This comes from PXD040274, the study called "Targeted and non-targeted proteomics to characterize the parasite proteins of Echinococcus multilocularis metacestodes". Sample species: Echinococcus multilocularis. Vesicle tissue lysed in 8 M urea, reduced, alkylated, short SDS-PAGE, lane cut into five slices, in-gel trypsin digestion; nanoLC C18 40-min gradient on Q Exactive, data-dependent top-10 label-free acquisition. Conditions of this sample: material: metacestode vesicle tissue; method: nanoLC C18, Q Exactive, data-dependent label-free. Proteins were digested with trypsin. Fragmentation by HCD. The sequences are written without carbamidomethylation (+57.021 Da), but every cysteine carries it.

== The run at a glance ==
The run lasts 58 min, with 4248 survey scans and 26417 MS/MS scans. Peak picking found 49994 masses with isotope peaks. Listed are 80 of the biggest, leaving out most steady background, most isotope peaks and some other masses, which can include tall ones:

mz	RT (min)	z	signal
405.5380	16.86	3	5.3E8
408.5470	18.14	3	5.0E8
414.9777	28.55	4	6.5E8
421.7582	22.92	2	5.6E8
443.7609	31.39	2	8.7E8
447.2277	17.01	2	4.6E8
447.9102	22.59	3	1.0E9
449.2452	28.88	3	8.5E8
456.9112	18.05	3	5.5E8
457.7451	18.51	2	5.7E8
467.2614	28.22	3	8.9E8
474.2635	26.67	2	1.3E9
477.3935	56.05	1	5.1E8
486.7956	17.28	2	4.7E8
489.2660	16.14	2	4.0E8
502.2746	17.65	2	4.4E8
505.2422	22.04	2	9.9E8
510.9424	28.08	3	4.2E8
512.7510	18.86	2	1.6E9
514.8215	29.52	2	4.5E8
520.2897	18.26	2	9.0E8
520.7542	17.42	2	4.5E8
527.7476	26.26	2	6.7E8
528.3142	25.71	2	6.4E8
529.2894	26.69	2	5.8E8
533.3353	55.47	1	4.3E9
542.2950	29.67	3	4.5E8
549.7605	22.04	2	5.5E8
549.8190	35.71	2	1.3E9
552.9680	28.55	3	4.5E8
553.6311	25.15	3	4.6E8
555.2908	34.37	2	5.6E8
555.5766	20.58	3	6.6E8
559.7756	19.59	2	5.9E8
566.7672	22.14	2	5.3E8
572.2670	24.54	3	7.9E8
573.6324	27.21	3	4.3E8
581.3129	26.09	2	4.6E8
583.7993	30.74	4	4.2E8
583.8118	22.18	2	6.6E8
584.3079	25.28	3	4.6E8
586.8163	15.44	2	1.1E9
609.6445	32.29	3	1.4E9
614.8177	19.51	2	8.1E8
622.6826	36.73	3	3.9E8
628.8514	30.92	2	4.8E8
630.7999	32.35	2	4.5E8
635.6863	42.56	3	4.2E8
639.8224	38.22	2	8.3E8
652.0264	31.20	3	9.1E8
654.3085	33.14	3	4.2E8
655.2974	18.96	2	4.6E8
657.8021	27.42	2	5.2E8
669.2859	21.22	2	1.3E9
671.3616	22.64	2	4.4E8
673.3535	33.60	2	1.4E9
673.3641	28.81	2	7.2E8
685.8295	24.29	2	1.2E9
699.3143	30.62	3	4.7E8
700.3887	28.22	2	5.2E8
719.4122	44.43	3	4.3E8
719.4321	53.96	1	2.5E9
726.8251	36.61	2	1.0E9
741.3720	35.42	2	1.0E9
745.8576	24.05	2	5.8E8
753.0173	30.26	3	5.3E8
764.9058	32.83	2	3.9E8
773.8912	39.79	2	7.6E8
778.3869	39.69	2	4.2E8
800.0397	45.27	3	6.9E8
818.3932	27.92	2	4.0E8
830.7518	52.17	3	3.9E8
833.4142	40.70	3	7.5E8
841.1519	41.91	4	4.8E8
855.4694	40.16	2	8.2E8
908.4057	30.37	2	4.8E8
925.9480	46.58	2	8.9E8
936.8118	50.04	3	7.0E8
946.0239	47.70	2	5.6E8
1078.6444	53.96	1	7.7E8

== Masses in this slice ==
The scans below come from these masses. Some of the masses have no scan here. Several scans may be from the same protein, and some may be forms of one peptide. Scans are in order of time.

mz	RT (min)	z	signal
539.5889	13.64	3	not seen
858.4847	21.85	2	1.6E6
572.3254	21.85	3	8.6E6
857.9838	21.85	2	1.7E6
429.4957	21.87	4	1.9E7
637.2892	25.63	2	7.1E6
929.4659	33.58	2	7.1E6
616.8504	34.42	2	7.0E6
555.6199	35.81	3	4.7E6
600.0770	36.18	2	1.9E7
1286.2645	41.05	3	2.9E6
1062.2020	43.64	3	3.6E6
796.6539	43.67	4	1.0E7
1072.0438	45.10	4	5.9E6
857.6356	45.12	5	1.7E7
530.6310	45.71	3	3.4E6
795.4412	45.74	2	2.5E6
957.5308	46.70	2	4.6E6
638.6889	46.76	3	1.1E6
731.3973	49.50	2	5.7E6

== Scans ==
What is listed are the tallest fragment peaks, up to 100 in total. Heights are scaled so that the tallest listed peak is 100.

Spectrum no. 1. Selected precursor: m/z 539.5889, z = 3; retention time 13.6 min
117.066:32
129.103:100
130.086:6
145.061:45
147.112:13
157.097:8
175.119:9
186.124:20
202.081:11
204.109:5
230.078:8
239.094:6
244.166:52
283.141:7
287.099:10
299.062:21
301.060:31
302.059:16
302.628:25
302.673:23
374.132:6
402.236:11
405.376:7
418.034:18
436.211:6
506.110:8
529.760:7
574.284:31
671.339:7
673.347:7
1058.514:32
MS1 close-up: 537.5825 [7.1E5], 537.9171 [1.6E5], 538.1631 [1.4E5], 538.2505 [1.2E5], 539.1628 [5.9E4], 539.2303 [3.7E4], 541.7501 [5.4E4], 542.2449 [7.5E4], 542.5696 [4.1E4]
Candidates, best first:
1) SGGGDGKPSGSGVGDSAPK (confidence 99%)
Labelled peaks:
147.11 → y1
244.17 → y2
402.24 → y4
574.28 → y6
673.35 → y7
1058.51 → y12
529.76 → y12++
145.06 → b2
202.08 → b3
374.13 → b5
129.10 → y1-H2O
130.09 → y1-NH3
117.07 → a2
157.10 → GV internal
186.12 → GK internal
230.08 → GGD internal
287.10 → GGGD internal

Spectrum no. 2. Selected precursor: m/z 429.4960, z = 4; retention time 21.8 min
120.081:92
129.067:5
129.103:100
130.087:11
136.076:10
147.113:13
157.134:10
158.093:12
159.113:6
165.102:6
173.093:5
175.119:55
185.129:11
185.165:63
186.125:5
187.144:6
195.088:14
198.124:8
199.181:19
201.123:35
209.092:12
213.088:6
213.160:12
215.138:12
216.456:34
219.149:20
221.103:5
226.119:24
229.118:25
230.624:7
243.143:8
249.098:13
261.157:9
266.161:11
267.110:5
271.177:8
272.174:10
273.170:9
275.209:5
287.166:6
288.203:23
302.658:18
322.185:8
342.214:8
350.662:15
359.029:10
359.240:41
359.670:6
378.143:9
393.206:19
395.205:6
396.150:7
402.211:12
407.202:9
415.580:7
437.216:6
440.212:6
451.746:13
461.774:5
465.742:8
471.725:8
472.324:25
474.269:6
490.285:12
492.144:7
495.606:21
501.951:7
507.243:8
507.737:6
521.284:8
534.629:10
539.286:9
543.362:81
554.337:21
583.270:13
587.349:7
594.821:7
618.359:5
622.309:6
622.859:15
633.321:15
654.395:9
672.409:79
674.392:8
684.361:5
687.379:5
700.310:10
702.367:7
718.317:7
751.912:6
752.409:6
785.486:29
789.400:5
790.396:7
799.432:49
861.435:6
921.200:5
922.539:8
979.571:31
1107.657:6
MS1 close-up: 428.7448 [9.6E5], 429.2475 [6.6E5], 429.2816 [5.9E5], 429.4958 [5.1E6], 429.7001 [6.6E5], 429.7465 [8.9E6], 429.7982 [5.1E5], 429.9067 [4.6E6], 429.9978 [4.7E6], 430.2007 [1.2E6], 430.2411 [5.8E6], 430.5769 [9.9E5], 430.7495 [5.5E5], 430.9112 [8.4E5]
Candidates, best first:
1) LVEEHKGHIEALALR (confidence 99%)
Labelled peaks:
175.12 → y1
288.20 → y2
359.24 → y3
472.32 → y4
543.36 → y5
672.41 → y6
785.49 → y7
922.54 → y8
461.77 → y8++
979.57 → y9
490.29 → y9++
1107.66 → y10
554.34 → y10++
622.86 → y11++
415.58 → y11+++
687.38 → y12++
751.91 → y13++
534.63 → y14+++
213.16 → b2
465.74 → b8++
158.09 → y1-NH3
271.18 → y2-NH3
342.21 → y3-NH3
654.40 → y6-H2O
185.17 → a2
378.14 → EEH-H2O internal
395.21 → EHK internal
396.15 → EEH internal
437.22 → GHIE internal
752.41 → y13++ M+1

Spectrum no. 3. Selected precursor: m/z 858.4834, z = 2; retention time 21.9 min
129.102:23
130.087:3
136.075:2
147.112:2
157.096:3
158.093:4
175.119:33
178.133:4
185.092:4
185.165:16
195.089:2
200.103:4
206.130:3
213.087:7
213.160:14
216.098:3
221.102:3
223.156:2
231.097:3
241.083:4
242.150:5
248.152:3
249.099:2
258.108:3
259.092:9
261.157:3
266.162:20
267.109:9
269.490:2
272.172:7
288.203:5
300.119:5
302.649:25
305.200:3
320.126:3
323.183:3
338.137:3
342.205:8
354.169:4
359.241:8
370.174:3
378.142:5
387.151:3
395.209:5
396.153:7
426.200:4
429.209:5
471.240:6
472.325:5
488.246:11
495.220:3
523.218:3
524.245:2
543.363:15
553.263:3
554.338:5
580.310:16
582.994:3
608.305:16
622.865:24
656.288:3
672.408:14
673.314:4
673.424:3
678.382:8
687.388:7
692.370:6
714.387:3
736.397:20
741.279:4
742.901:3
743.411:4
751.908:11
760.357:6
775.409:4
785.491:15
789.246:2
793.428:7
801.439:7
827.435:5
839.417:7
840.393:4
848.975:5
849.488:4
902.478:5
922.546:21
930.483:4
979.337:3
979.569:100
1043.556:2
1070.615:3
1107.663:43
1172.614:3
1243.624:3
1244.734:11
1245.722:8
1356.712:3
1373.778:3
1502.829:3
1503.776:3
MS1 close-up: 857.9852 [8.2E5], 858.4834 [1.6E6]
Candidates, best first:
1) LVEEHKGHIEALALR via the M+1 peak (confidence 99%)
Labelled peaks:
175.12 → y1
288.20 → y2
359.24 → y3
472.33 → y4
543.36 → y5
672.41 → y6
785.49 → y7
922.55 → y8
979.57 → y9
1107.66 → y10
554.34 → y10++
1244.73 → y11
622.87 → y11++
1373.78 → y12
687.39 → y12++
1502.83 → y13
751.91 → y13++
801.44 → y14++
213.16 → b2
342.21 → b3
471.24 → b4
608.31 → b5
736.40 → b6
793.43 → b7
930.48 → b8
1043.56 → b9
1172.61 → b10
1243.62 → b11
1356.71 → b12
714.39 → b13++
158.09 → y1-NH3
678.38 → y12-H2O++
742.90 → y13-H2O++
775.41 → b7-H2O
185.17 → a2
580.31 → a5
848.98 → precursor-H2O++
195.09 → GH internal
231.10 → EE-CO internal
241.08 → EE-H2O internal
249.10 → EH-H2O internal
259.09 → EE internal
266.16 → HK internal
267.11 → EH internal
323.18 → HKG internal
378.14 → EEH-H2O internal
396.15 → EEH internal
495.22 → VEEH internal
524.25 → EEHK internal

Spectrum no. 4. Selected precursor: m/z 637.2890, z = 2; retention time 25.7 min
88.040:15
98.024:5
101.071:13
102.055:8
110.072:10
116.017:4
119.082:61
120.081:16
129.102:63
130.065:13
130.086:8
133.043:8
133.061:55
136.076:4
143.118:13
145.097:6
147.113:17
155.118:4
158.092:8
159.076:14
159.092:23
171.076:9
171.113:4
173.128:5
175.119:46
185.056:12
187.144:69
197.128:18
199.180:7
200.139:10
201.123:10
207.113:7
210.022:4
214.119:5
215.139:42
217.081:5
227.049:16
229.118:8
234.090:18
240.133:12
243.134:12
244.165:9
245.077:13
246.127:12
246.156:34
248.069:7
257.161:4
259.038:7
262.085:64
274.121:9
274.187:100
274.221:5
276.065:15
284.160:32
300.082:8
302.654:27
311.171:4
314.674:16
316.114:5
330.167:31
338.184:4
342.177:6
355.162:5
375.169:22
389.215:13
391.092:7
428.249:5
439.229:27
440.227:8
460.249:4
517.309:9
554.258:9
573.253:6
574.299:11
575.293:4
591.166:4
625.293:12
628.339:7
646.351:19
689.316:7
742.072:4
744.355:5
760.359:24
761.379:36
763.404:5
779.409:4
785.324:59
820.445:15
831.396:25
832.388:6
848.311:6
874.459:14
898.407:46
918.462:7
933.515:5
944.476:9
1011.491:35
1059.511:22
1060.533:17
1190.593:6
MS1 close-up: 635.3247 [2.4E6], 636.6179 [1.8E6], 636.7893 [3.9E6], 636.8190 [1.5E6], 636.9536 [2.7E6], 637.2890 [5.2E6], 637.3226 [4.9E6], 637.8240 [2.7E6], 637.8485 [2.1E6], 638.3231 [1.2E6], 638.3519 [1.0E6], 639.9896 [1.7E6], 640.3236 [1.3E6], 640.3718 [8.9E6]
Candidates, best first:
1) TCLICADTYR via the M+1 peak (confidence 99%)
Labelled peaks:
175.12 → y1
338.18 → y2
439.23 → y3
554.26 → y4
625.29 → y5
785.32 → y6
898.41 → y7
1011.49 → y8
262.09 → b2
375.17 → b3
158.09 → y1-NH3
234.09 → a2
88.04 → immonium D
133.04 → immonium C(cam)
136.08 → immonium Y

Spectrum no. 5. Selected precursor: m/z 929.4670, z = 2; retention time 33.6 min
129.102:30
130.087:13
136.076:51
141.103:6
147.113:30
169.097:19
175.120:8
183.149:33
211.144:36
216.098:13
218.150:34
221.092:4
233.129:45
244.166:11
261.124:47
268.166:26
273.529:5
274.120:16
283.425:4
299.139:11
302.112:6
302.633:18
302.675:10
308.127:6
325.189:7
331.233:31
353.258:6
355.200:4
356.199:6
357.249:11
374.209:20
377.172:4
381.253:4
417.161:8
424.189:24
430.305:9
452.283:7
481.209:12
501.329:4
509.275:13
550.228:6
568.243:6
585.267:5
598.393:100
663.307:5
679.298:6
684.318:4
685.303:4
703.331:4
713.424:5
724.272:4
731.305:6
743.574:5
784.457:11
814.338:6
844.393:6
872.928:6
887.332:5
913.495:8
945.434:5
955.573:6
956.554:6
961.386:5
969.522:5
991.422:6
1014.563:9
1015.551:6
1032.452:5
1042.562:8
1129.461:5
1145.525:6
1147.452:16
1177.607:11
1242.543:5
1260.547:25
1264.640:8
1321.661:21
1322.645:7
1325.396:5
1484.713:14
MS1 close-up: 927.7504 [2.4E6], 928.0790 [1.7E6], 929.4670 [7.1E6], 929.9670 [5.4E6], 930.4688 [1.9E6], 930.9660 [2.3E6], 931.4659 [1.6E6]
Candidates, best first:
1) IPYYGSYTEADPAVIAK (confidence 99%)
Labelled peaks:
147.11 → y1
218.15 → y2
331.23 → y3
430.31 → y4
598.39 → y6
713.42 → y7
784.46 → y8
913.50 → y9
1014.56 → y10
1177.61 → y11
1264.64 → y12
1321.66 → y13
1484.71 → y14
872.93 → y16++
211.14 → b2
374.21 → b3
844.39 → b7
945.43 → b8
1145.53 → b10
1260.55 → b11
129.10 → y1-H2O
130.09 → y1-NH3
356.20 → b3-H2O
663.31 → b6-H2O
1242.54 → b11-H2O
183.15 → a2
141.10 → PA-CO internal
169.10 → PA internal
221.09 → YG internal
233.13 → PY-CO internal
261.12 → PY internal
268.17 → PAV internal
308.13 → YGS internal
381.25 → PAVI internal
417.16 → TEAD internal
424.19 → PYY internal
481.21 → PYYG internal
568.24 → PYYGS internal
731.31 → PYYGSY internal
136.08 → immonium Y

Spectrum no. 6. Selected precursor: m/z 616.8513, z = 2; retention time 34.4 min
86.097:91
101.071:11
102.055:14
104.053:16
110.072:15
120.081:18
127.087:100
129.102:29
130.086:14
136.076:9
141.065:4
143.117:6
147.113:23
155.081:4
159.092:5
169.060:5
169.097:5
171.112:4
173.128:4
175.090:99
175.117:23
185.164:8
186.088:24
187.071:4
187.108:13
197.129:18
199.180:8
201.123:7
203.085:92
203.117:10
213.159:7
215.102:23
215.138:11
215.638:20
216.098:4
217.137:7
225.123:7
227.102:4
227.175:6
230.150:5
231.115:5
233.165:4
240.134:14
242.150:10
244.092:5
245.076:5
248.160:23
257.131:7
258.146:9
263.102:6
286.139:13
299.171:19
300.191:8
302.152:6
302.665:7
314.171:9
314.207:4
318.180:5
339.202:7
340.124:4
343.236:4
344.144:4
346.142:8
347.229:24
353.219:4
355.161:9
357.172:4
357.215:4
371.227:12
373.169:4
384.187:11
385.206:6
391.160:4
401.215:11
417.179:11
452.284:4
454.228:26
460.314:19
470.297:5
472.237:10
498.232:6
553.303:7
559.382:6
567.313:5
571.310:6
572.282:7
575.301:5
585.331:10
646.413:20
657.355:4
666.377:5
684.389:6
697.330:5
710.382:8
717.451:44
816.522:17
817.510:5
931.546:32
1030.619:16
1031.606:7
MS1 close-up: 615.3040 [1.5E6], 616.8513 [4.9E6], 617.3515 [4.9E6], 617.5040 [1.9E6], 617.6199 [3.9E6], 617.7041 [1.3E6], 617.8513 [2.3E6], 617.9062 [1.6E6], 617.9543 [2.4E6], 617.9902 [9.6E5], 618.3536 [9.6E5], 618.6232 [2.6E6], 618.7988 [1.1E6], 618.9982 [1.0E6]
Candidates, best first:
1) AMVDVASVIVTK (confidence 99%)
Labelled peaks:
147.11 → y1
248.16 → y2
347.23 → y3
460.31 → y4
559.38 → y5
646.41 → y6
717.45 → y7
816.52 → y8
931.55 → y9
1030.62 → y10
203.09 → b2
302.15 → b3
417.18 → b4
129.10 → y1-H2O
130.09 → y1-NH3
230.15 → y2-H2O
175.09 → a2
143.12 → VA-CO internal
169.10 → SV-H2O internal
171.11 → VA internal
173.13 → VT-CO internal
185.16 → VI-CO internal
187.11 → SV internal
201.12 → VT internal
213.16 → VI internal
215.10 → VD internal
231.12 → MV internal
240.13 → VAS-H2O internal
258.15 → VAS internal
286.14 → DVA internal
300.19 → SVI internal
314.17 → VDV internal
314.21 → IVT internal
346.14 → MVD internal
357.22 → VASV internal
371.23 → ASVI internal
373.17 → DVAS internal
385.21 → VDVA internal
86.10 → immonium L/I
104.05 → immonium M

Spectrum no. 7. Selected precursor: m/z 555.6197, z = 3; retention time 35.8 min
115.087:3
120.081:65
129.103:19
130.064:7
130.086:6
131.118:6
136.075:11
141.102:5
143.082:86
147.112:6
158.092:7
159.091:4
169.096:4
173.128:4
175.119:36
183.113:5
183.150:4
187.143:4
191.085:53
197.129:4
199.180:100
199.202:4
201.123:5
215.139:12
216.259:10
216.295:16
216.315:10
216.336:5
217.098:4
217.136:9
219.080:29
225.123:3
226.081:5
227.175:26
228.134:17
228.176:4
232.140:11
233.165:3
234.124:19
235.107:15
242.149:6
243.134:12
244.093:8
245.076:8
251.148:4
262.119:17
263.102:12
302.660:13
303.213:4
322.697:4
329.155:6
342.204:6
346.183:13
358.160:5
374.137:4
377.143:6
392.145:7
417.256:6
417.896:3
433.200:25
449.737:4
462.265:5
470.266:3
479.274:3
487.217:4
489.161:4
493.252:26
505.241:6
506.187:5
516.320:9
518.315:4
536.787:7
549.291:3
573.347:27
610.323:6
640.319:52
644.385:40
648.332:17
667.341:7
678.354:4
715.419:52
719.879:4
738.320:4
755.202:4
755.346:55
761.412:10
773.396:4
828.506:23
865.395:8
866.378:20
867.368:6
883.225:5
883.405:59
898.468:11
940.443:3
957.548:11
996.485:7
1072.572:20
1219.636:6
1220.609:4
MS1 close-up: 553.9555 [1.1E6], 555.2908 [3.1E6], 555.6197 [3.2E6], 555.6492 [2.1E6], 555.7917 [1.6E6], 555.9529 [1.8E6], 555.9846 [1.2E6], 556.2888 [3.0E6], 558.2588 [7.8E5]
Candidates, best first:
1) SMINFDELAAGVNKR (confidence 99%)
Labelled peaks:
175.12 → y1
303.21 → y2
417.26 → y3
516.32 → y4
573.35 → y5
644.39 → y6
322.70 → y6++
715.42 → y7
828.51 → y8
957.55 → y9
479.27 → y9++
1072.57 → y10
536.79 → y10++
1219.64 → y11
610.32 → y11++
667.34 → y12++
219.08 → b2
158.09 → y1-NH3
470.27 → y9-H2O++
191.09 → a2
228.13 → AGV internal
358.16 → DEL internal
374.14 → FDE-H2O internal
377.14 → NFD internal
392.15 → FDE internal
506.19 → NFDE internal
120.08 → immonium F
Likely interfering peptide: LLQDFFNGR (2+, m/z 555.29): b2 227.18, y2 232.14, y3 346.18, y4 493.25, y5 640.32, y6 755.35, y7 883.41, y8 996.49

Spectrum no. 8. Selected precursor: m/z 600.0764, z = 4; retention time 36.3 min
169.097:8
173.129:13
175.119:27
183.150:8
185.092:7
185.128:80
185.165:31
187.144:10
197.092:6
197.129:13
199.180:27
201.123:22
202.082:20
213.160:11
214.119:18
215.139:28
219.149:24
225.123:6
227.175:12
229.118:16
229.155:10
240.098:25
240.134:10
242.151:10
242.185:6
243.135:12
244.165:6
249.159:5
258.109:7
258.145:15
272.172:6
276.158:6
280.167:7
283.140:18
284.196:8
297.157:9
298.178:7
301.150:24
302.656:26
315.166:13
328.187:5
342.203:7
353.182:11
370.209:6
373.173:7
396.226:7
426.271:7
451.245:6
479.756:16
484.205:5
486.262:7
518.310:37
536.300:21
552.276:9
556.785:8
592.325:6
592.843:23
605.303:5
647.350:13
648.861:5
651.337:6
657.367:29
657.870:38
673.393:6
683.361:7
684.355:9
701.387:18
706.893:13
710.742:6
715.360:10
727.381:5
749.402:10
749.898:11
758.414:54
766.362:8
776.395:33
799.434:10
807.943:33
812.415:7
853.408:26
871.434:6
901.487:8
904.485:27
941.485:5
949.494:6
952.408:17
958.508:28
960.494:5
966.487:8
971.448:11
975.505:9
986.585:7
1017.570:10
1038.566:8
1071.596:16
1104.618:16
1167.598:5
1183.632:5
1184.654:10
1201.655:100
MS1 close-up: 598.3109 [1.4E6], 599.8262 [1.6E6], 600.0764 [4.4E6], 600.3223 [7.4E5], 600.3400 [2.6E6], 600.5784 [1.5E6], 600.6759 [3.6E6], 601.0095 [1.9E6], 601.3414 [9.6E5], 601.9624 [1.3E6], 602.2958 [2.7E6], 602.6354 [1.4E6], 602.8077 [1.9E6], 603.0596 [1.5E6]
Candidates, best first:
1) EQLQKEDLVEILGPRPFQEK via the M+1 peak (confidence 90%)
Labelled peaks:
276.16 → y2
901.49 → y7
451.25 → y7++
958.51 → y8
479.76 → y8++
1071.60 → y9
536.30 → y9++
592.84 → y10++
657.37 → y11++
706.89 → y12++
258.11 → b2
258.15 → y2-H2O
941.49 → y8-NH3
648.86 → y11-NH3++
240.10 → b2-H2O
353.18 → b3-H2O
853.41 → b7-H2O
966.49 → b8-H2O
799.43 → precursor+++
657.87 → y11++ M+1

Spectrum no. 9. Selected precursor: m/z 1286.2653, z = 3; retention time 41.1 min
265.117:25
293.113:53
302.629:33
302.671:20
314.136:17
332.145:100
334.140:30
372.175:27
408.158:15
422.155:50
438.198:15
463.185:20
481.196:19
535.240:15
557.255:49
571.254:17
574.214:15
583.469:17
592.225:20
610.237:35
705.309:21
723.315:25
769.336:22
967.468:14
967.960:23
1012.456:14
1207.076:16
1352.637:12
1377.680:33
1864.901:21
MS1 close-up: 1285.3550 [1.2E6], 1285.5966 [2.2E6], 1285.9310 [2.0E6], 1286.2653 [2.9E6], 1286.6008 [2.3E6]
Candidates, best first:
1) STYEELVGSGPLDEDTDLPPGLKDWNKEPDPQPDT via the M+2 peak (confidence 55%)
2) another sequence or form (confidence 45%)
Labelled peaks:
332.15 → y3
557.26 → y5
769.34 → y7
967.47 → y17++
481.20 → b4
610.24 → b5
723.32 → b6
314.14 → y3-H2O
334.14 → b3-H2O
463.19 → b4-H2O
592.23 → b5-H2O
705.31 → b6-H2O
265.12 → TY internal
293.11 → YE internal
372.18 → EEL internal
422.16 → YEE internal
438.20 → PDPQ internal
535.24 → YEEL internal

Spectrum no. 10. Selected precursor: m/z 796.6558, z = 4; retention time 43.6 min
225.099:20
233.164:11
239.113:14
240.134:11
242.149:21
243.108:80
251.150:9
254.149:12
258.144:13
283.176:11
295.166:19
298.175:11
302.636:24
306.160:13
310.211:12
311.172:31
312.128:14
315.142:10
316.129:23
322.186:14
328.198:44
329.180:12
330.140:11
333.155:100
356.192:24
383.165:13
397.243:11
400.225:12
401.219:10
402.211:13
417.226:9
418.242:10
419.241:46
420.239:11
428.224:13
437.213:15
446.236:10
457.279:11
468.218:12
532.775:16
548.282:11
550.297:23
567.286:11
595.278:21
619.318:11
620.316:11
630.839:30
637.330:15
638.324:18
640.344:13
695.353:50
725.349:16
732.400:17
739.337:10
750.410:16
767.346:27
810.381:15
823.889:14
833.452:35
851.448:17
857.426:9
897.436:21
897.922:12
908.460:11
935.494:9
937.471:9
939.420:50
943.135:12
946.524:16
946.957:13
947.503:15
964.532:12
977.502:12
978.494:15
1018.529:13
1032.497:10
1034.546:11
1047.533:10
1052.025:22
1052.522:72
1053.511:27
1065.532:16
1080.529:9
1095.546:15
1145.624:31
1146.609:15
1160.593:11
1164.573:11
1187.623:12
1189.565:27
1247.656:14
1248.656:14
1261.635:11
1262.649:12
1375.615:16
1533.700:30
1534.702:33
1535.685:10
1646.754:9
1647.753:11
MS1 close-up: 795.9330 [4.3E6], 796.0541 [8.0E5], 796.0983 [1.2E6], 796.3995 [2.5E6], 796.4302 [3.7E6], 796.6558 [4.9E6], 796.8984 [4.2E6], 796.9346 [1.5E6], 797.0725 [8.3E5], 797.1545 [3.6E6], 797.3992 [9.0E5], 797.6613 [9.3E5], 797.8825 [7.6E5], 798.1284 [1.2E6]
Candidates, best first:
1) GGGALSAVAATHSPIVFIGTGEHIEDFEPFR via the M+1 peak (confidence 99%)
Labelled peaks:
322.19 → y2
419.24 → y3
548.28 → y4
695.35 → y5
810.38 → y6
939.42 → y7
1052.52 → y8
1189.57 → y9
595.28 → y9++
1375.62 → y11
1533.70 → y13
767.35 → y13++
1646.75 → y14
823.89 → y14++
897.44 → y15++
946.96 → y16++
1052.03 → y18++
1095.55 → y19++
857.43 → y23+++
943.14 → y26+++
243.11 → b4
356.19 → b5
1080.53 → b13
402.21 → y3-NH3
225.10 → b4-H2O
328.20 → a5
240.13 → SAV-H2O internal
242.15 → GAL internal
258.14 → SAV internal
298.18 → SPI internal
310.21 → PIV internal
329.18 → GALS internal
397.24 → SPIV internal
437.21 → GEHI internal
457.28 → PIVF internal
1534.70 → y13 M+1
1647.75 → y14 M+1

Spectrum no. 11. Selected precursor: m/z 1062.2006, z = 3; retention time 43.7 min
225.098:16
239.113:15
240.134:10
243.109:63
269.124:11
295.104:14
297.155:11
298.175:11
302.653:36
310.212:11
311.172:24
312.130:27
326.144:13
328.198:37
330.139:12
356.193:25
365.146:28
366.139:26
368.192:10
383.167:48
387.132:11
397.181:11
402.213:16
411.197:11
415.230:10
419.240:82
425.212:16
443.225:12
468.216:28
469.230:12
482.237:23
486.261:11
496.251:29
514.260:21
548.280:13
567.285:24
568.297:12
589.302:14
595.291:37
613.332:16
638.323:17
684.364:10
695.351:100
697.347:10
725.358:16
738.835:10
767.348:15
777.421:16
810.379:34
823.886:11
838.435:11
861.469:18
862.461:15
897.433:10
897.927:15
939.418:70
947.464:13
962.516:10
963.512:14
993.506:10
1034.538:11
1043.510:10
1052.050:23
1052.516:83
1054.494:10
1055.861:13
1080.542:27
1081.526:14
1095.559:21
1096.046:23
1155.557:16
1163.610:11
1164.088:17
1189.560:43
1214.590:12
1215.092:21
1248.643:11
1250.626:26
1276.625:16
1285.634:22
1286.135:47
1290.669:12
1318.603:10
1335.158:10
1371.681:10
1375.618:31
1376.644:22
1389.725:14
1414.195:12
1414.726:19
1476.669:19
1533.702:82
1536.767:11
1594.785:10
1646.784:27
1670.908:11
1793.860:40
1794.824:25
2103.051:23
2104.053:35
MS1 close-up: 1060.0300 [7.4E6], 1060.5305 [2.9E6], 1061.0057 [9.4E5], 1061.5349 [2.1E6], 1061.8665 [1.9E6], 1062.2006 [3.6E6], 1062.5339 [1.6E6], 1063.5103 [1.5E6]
Candidates, best first:
1) GGGALSAVAATHSPIVFIGTGEHIEDFEPFR via the M+2 peak (confidence 99%)
Labelled peaks:
419.24 → y3
548.28 → y4
695.35 → y5
810.38 → y6
939.42 → y7
1052.52 → y8
1189.56 → y9
595.29 → y9++
1318.60 → y10
1375.62 → y11
1476.67 → y12
738.84 → y12++
1533.70 → y13
767.35 → y13++
1646.78 → y14
823.89 → y14++
1793.86 → y15
897.43 → y15++
2103.05 → y18
1052.05 → y18++
1095.56 → y19++
1164.09 → y20++
1214.59 → y21++
1285.63 → y23++
1335.16 → y24++
1414.20 → y26++
243.11 → b4
356.19 → b5
443.23 → b6
514.26 → b7
613.33 → b8
684.36 → b9
993.51 → b12
1080.54 → b13
589.30 → b14++
1290.67 → b15
1389.73 → b16
402.21 → y3-NH3
397.18 → y6-NH3++
1043.51 → y18-NH3++
1155.56 → y20-NH3++
1276.63 → y23-H2O++
225.10 → b4-H2O
425.21 → b6-H2O
496.25 → b7-H2O
838.44 → b11-H2O
328.20 → a5
415.23 → a6
1055.86 → precursor-NH3+++
239.11 → TH internal
298.18 → SPI internal
310.21 → PIV internal
326.14 → THS internal
897.93 → y15++ M+1
1215.09 → y21++ M+1
1286.14 → y23++ M+1
2104.05 → y18 M+1

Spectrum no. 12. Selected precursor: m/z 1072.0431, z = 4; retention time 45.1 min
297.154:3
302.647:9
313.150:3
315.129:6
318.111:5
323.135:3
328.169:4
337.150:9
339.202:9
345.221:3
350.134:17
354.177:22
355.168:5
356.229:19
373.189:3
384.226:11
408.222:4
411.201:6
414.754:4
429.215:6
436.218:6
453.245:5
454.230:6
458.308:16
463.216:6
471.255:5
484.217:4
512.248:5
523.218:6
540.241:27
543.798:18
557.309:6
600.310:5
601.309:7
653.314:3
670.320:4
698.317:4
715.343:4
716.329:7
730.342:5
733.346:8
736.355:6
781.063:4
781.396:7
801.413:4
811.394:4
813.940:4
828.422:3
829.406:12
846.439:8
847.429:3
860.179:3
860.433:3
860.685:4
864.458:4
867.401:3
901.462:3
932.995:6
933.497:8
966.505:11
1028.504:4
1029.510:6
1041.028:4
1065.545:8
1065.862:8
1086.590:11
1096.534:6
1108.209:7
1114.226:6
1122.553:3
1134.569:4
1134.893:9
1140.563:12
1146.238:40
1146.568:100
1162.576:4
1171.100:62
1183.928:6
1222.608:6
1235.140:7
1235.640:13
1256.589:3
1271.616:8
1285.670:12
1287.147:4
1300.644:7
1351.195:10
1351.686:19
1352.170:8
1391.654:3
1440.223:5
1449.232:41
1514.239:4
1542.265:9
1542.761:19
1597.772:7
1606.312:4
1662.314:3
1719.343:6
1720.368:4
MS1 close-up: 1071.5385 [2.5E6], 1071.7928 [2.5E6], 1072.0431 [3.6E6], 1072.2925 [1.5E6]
Candidates, best first:
1) VGNLSFDLPQQGEPVMTKPYSEHTAQIIDEEVRDLVAR via the M+3 peak (confidence 75%)
2) VGNLSFDLPQ(deam)QGEPVMTKPYSEHTAQIIDEEVRDLVAR via the M+2 peak (confidence 15%)
3) VGNLSFDLPQQ(deam)GEPVMTKPYSEHTAQIIDEEVRDLVAR via the M+2 peak (confidence 10%)
Either deamidation, or the instrument picked a heavier isotope.
Labelled peaks (top candidate):
345.22 → y3
458.31 → y4
414.75 → y7++
1086.59 → y9
543.80 → y9++
601.31 → y10++
813.94 → y14++
864.46 → y15++
933.00 → y16++
1041.03 → y18++
1122.55 → y19++
1171.10 → y20++
781.06 → y20+++
1235.14 → y21++
1285.67 → y22++
1351.20 → y23++
1449.23 → y25++
966.51 → y25+++
1542.27 → y27++
1028.50 → y27+++
1606.31 → y28++
1146.24 → y30+++
1183.93 → y31+++
384.23 → b4
471.26 → b5
733.35 → b7
846.44 → b8
1162.58 → y20-NH3++
1440.22 → y25-H2O++
1597.77 → y28-NH3++
453.25 → b5-H2O
454.23 → b5-NH3
600.31 → b6-H2O
715.34 → b7-H2O
716.33 → b7-NH3
828.42 → b8-H2O
829.41 → b8-NH3
1719.34 → b31-NH3++
356.23 → a4
315.13 → QGE internal
328.17 → PVM internal
339.20 → LPQ internal
350.13 → SFD internal
354.18 → PQQ internal
429.22 → PVMT internal
463.22 → LSFD internal
540.24 → PQQGE internal
557.31 → PVMTK internal
781.40 → y20+++ M+1
933.50 → y16++ M+1
1146.57 → y30+++ M+1
1235.64 → y21++ M+1
1351.69 → y23++ M+1
1542.76 → y27++ M+1

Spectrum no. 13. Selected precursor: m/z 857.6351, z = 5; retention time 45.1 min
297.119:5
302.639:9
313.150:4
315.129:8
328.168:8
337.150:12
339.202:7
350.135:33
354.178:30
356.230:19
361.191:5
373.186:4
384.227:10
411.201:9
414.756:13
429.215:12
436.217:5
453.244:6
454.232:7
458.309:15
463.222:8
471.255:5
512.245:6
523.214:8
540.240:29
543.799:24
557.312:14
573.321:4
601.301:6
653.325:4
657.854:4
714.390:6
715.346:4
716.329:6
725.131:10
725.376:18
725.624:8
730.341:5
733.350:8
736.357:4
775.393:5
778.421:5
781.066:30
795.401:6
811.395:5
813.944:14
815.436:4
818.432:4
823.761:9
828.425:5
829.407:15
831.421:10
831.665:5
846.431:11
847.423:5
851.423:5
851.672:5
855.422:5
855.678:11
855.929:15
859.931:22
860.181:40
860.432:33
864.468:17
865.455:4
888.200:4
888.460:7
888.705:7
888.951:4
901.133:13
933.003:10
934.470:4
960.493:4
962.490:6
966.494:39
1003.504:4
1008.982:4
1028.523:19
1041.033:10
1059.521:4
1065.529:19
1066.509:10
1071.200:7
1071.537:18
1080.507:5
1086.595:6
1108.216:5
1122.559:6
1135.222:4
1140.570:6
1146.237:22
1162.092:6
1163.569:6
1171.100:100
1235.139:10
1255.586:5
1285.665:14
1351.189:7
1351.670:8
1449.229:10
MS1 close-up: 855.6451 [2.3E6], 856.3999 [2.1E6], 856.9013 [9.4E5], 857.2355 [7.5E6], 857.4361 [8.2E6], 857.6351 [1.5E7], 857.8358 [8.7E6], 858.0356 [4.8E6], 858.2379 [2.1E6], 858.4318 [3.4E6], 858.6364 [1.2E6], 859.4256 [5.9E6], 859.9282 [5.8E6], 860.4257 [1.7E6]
Candidates, best first:
1) VGNLSFDLPQQGEPVMTKPYSEHTAQIIDEEVRDLVAR via the M+2 peak (confidence 95%)
Labelled peaks:
458.31 → y4
414.76 → y7++
1086.60 → y9
543.80 → y9++
601.30 → y10++
657.85 → y11++
714.39 → y12++
778.42 → y13++
813.94 → y14++
864.47 → y15++
933.00 → y16++
1041.03 → y18++
1122.56 → y19++
1171.10 → y20++
781.07 → y20+++
1235.14 → y21++
823.76 → y21+++
1285.67 → y22++
1351.19 → y23++
901.13 → y23+++
1449.23 → y25++
966.49 → y25+++
1028.52 → y27+++
1071.20 → y28+++
1146.24 → y30+++
384.23 → b4
471.26 → b5
733.35 → b7
846.43 → b8
1071.54 → b10
1162.09 → y20-H2O++
453.24 → b5-H2O
454.23 → b5-NH3
715.35 → b7-H2O
716.33 → b7-NH3
828.43 → b8-H2O
829.41 → b8-NH3
962.49 → b18-H2O++
356.23 → a4
297.12 → QGE-H2O internal
315.13 → QGE internal
328.17 → PVM internal
339.20 → LPQ internal
350.14 → SFD internal
354.18 → PQQ internal
361.19 → MTK internal
411.20 → PQQG internal
429.22 → PVMT internal
463.22 → LSFD internal
540.24 → PQQGE internal
557.31 → PVMTK internal

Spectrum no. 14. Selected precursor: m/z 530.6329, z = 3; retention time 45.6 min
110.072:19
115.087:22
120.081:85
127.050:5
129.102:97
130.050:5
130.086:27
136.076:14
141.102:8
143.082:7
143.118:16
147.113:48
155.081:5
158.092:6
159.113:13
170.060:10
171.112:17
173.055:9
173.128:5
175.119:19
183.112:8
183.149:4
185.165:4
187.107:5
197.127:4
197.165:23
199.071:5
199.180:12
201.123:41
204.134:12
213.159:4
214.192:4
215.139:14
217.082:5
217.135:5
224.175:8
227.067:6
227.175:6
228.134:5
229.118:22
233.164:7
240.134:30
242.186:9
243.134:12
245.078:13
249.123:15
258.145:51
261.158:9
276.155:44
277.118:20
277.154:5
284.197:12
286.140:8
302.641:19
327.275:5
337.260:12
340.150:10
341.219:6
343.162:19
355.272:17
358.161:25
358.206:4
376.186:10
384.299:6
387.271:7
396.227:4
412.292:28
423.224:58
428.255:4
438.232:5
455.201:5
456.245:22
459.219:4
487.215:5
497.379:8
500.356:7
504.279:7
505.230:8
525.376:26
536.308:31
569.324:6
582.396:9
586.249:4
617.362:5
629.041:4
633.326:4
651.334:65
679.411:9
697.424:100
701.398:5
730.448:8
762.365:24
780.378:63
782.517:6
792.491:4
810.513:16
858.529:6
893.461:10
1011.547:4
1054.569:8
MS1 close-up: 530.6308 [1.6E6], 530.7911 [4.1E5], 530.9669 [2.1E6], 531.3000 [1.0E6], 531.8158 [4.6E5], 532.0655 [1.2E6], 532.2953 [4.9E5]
Candidates, best first:
1) KLLGLGDLEDLFEK (confidence 99%)
Labelled peaks:
147.11 → y1
276.16 → y2
423.22 → y3
536.31 → y4
651.33 → y5
780.38 → y6
893.46 → y7
242.19 → b2
355.27 → b3
412.29 → b4
525.38 → b5
582.40 → b6
697.42 → b7
810.51 → b8
1054.57 → b10
129.10 → y1-H2O
130.09 → y1-NH3
258.15 → y2-H2O
633.33 → y5-H2O
762.37 → y6-H2O
438.23 → y7-H2O++
224.18 → b2-H2O
337.26 → b3-H2O
679.41 → b7-H2O
792.49 → b8-H2O
214.19 → a2
327.28 → a3
384.30 → a4
497.38 → a5
782.52 → a8
143.12 → LG-CO internal
171.11 → LG internal
173.06 → GD internal
199.18 → LL-CO internal
201.12 → DL-CO internal
215.14 → LE-CO internal
217.08 → ED-CO internal
227.07 → ED-H2O internal
227.18 → LL internal
228.13 → GLG internal
229.12 → DL internal
233.16 → LF-CO internal
243.13 → LE internal
245.08 → ED internal
249.12 → FE-CO internal
261.16 → LF internal
277.12 → FE internal
284.20 → LLG internal
286.14 → LGD internal
340.15 → DLE-H2O internal
341.22 → LGLG internal
343.16 → GLGD internal
358.16 → DLE internal
376.19 → DLF internal
505.23 → EDLF internal
120.08 → immonium F

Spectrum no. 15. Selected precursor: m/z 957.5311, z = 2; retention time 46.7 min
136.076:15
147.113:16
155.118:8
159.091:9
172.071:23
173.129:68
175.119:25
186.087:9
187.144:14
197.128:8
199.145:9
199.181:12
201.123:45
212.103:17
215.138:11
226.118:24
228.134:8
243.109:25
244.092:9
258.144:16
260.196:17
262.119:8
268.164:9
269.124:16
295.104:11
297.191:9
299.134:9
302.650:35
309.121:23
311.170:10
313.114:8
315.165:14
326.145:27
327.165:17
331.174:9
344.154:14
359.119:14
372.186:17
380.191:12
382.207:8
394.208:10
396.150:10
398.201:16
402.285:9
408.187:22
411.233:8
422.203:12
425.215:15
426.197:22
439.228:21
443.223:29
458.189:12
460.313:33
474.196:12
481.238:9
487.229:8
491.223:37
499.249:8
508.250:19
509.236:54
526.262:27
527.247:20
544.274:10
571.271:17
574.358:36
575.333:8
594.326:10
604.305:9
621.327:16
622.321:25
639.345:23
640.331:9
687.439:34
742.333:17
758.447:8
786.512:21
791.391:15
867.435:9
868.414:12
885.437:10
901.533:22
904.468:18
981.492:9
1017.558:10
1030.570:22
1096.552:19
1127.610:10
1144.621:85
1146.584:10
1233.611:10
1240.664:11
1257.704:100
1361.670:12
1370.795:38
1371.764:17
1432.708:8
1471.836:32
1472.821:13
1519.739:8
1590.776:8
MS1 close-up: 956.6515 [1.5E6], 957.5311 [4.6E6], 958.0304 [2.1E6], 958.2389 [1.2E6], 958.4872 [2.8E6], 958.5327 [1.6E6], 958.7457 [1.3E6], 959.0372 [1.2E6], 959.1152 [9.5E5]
Candidates, best first:
1) SLGNATIINEDVLNSLLK (confidence 99%)
Labelled peaks:
147.11 → y1
260.20 → y2
460.31 → y4
574.36 → y5
687.44 → y6
786.51 → y7
901.53 → y8
1030.57 → y9
1144.62 → y10
1257.70 → y11
1370.80 → y12
1471.84 → y13
201.12 → b2
258.14 → b3
372.19 → b4
443.22 → b5
544.27 → b6
425.22 → b5-H2O
426.20 → b5-NH3
526.26 → b6-H2O
527.25 → b6-NH3
639.35 → b7-H2O
640.33 → b7-NH3
173.13 → a2
172.07 → GN internal
186.09 → NA internal
187.14 → TI-CO internal
197.13 → TI-H2O internal
215.14 → TI internal
228.13 → IN internal
243.11 → GNA internal
244.09 → NE internal
315.17 → LNS internal
344.15 → GNAT internal
359.12 → NED internal
458.19 → NEDV internal

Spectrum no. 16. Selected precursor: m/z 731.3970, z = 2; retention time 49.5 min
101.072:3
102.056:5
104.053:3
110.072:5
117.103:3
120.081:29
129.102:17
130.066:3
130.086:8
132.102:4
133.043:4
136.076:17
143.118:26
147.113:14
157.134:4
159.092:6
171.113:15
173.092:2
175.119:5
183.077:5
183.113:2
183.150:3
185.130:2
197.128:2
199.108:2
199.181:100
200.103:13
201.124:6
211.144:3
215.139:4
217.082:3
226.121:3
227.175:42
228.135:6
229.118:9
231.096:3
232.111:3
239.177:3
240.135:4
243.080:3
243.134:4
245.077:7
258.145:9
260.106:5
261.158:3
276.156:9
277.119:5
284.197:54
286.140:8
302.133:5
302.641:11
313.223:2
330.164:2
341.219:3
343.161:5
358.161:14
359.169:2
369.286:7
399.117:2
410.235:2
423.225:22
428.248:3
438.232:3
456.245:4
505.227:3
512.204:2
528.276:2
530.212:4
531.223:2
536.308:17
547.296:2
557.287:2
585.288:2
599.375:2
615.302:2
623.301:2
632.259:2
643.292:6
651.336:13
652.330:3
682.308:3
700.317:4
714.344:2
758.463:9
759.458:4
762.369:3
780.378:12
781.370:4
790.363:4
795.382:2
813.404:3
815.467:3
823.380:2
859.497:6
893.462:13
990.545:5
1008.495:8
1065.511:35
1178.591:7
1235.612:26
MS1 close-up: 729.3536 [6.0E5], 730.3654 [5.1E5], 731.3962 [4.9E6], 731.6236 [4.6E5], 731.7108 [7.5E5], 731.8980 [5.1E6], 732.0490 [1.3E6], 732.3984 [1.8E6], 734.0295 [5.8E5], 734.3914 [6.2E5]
Against scan 14, this peptide measures about 128.10 Da lighter. Shared peaks include scan 14's y1, y2, y3, y4, y5, y6 and y7. Shifted by that mass: scan 14's b3 to 227.18 (b2 here), b4 to 284.20 (b3 here).
Candidates, best first:
1) LLGLGDLEDLFEK (confidence 99%)
Labelled peaks:
147.11 → y1
276.16 → y2
423.23 → y3
536.31 → y4
651.34 → y5
780.38 → y6
893.46 → y7
1008.50 → y8
1065.51 → y9
1178.59 → y10
1235.61 → y11
227.18 → b2
284.20 → b3
129.10 → y1-H2O
130.09 → y1-NH3
258.15 → y2-H2O
762.37 → y6-H2O
438.23 → y7-H2O++
199.18 → a2
143.12 → LG-CO internal
171.11 → LG internal
201.12 → DL-CO internal
215.14 → LE-CO internal
217.08 → ED-CO internal
228.14 → GLG internal
229.12 → DL internal
243.13 → LE internal
245.08 → ED internal
261.16 → LF internal
277.12 → FE internal
286.14 → LGD internal
341.22 → LGLG internal
343.16 → GLGD internal
358.16 → DLE internal
505.23 → EDLF internal
102.06 → immonium E
120.08 → immonium F

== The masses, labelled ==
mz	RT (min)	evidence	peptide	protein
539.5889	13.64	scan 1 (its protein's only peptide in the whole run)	SGGGDGKPSGSGVGDSAPK	RNA recognition motif RNP 1 (A0A068YDH2) (rests on one peptide)
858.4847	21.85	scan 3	LVEEHKGHIEALALR via the M+1 peak	Afg3 protein 2 (A0A068Y1V4)
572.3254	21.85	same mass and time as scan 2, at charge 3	LVEEHKGHIEALALR	Afg3 protein 2 (A0A068Y1V4)
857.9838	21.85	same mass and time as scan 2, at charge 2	LVEEHKGHIEALALR	Afg3 protein 2 (A0A068Y1V4)
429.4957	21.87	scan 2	LVEEHKGHIEALALR	Afg3 protein 2 (A0A068Y1V4)
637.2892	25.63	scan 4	TCLICADTYR via the M+1 peak	Signal recognition particle 54 kDa protein (A0A087W017)
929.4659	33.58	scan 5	IPYYGSYTEADPAVIAK	Signal recognition particle 54 kDa protein (A0A087W017)
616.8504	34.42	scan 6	AMVDVASVIVTK	Signal recognition particle 54 kDa protein (A0A087W017)
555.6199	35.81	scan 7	SMINFDELAAGVNKR	Signal recognition particle 54 kDa protein (A0A087W017)
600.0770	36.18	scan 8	EQLQKEDLVEILGPRPFQEK via the M+1 peak	Afg3 protein 2 (A0A068Y1V4)
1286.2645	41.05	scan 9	STYEELVGSGPLDEDTDLPPGLKDWNKEPDPQPDT via the M+2 peak (uncertain)	Afg3 protein 2 (A0A068Y1V4), if the peptide is right
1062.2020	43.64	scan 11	GGGALSAVAATHSPIVFIGTGEHIEDFEPFR via the M+2 peak	Signal recognition particle 54 kDa protein (A0A087W017)
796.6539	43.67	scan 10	GGGALSAVAATHSPIVFIGTGEHIEDFEPFR via the M+1 peak	Signal recognition particle 54 kDa protein (A0A087W017)
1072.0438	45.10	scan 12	VGNLSFDLPQQGEPVMTKPYSEHTAQIIDEEVRDLVAR via the M+3 peak (uncertain)	Afg3 protein 2 (A0A068Y1V4)
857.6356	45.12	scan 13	VGNLSFDLPQQGEPVMTKPYSEHTAQIIDEEVRDLVAR via the M+2 peak	Afg3 protein 2 (A0A068Y1V4)
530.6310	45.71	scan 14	KLLGLGDLEDLFEK	Signal recognition particle 54 kDa protein (A0A087W017)
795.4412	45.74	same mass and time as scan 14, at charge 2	KLLGLGDLEDLFEK	Signal recognition particle 54 kDa protein (A0A087W017)
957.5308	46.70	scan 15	SLGNATIINEDVLNSLLK	Signal recognition particle 54 kDa protein (A0A087W017)
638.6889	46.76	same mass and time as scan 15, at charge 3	SLGNATIINEDVLNSLLK	Signal recognition particle 54 kDa protein (A0A087W017)
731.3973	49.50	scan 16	LLGLGDLEDLFEK	Signal recognition particle 54 kDa protein (A0A087W017)

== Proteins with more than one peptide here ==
- Scans 2, 3, 8, 12 and 13: 3 peptides of Afg3 protein 2 (A0A068Y1V4). These scans cover residues 644-681, 689-703 and 708-727 of its 762 residues. Scan 9 may belong here too.
- Scans 4, 5, 6, 7, 10, 11, 14, 15 and 16: 8 peptides of Signal recognition particle 54 kDa protein (EmuJ_000163100, A0A087W017). These scans cover residues 16-33, 58-72, 132-141, 157-173, 238-249, 256-286 and 293-306 of its 545 residues.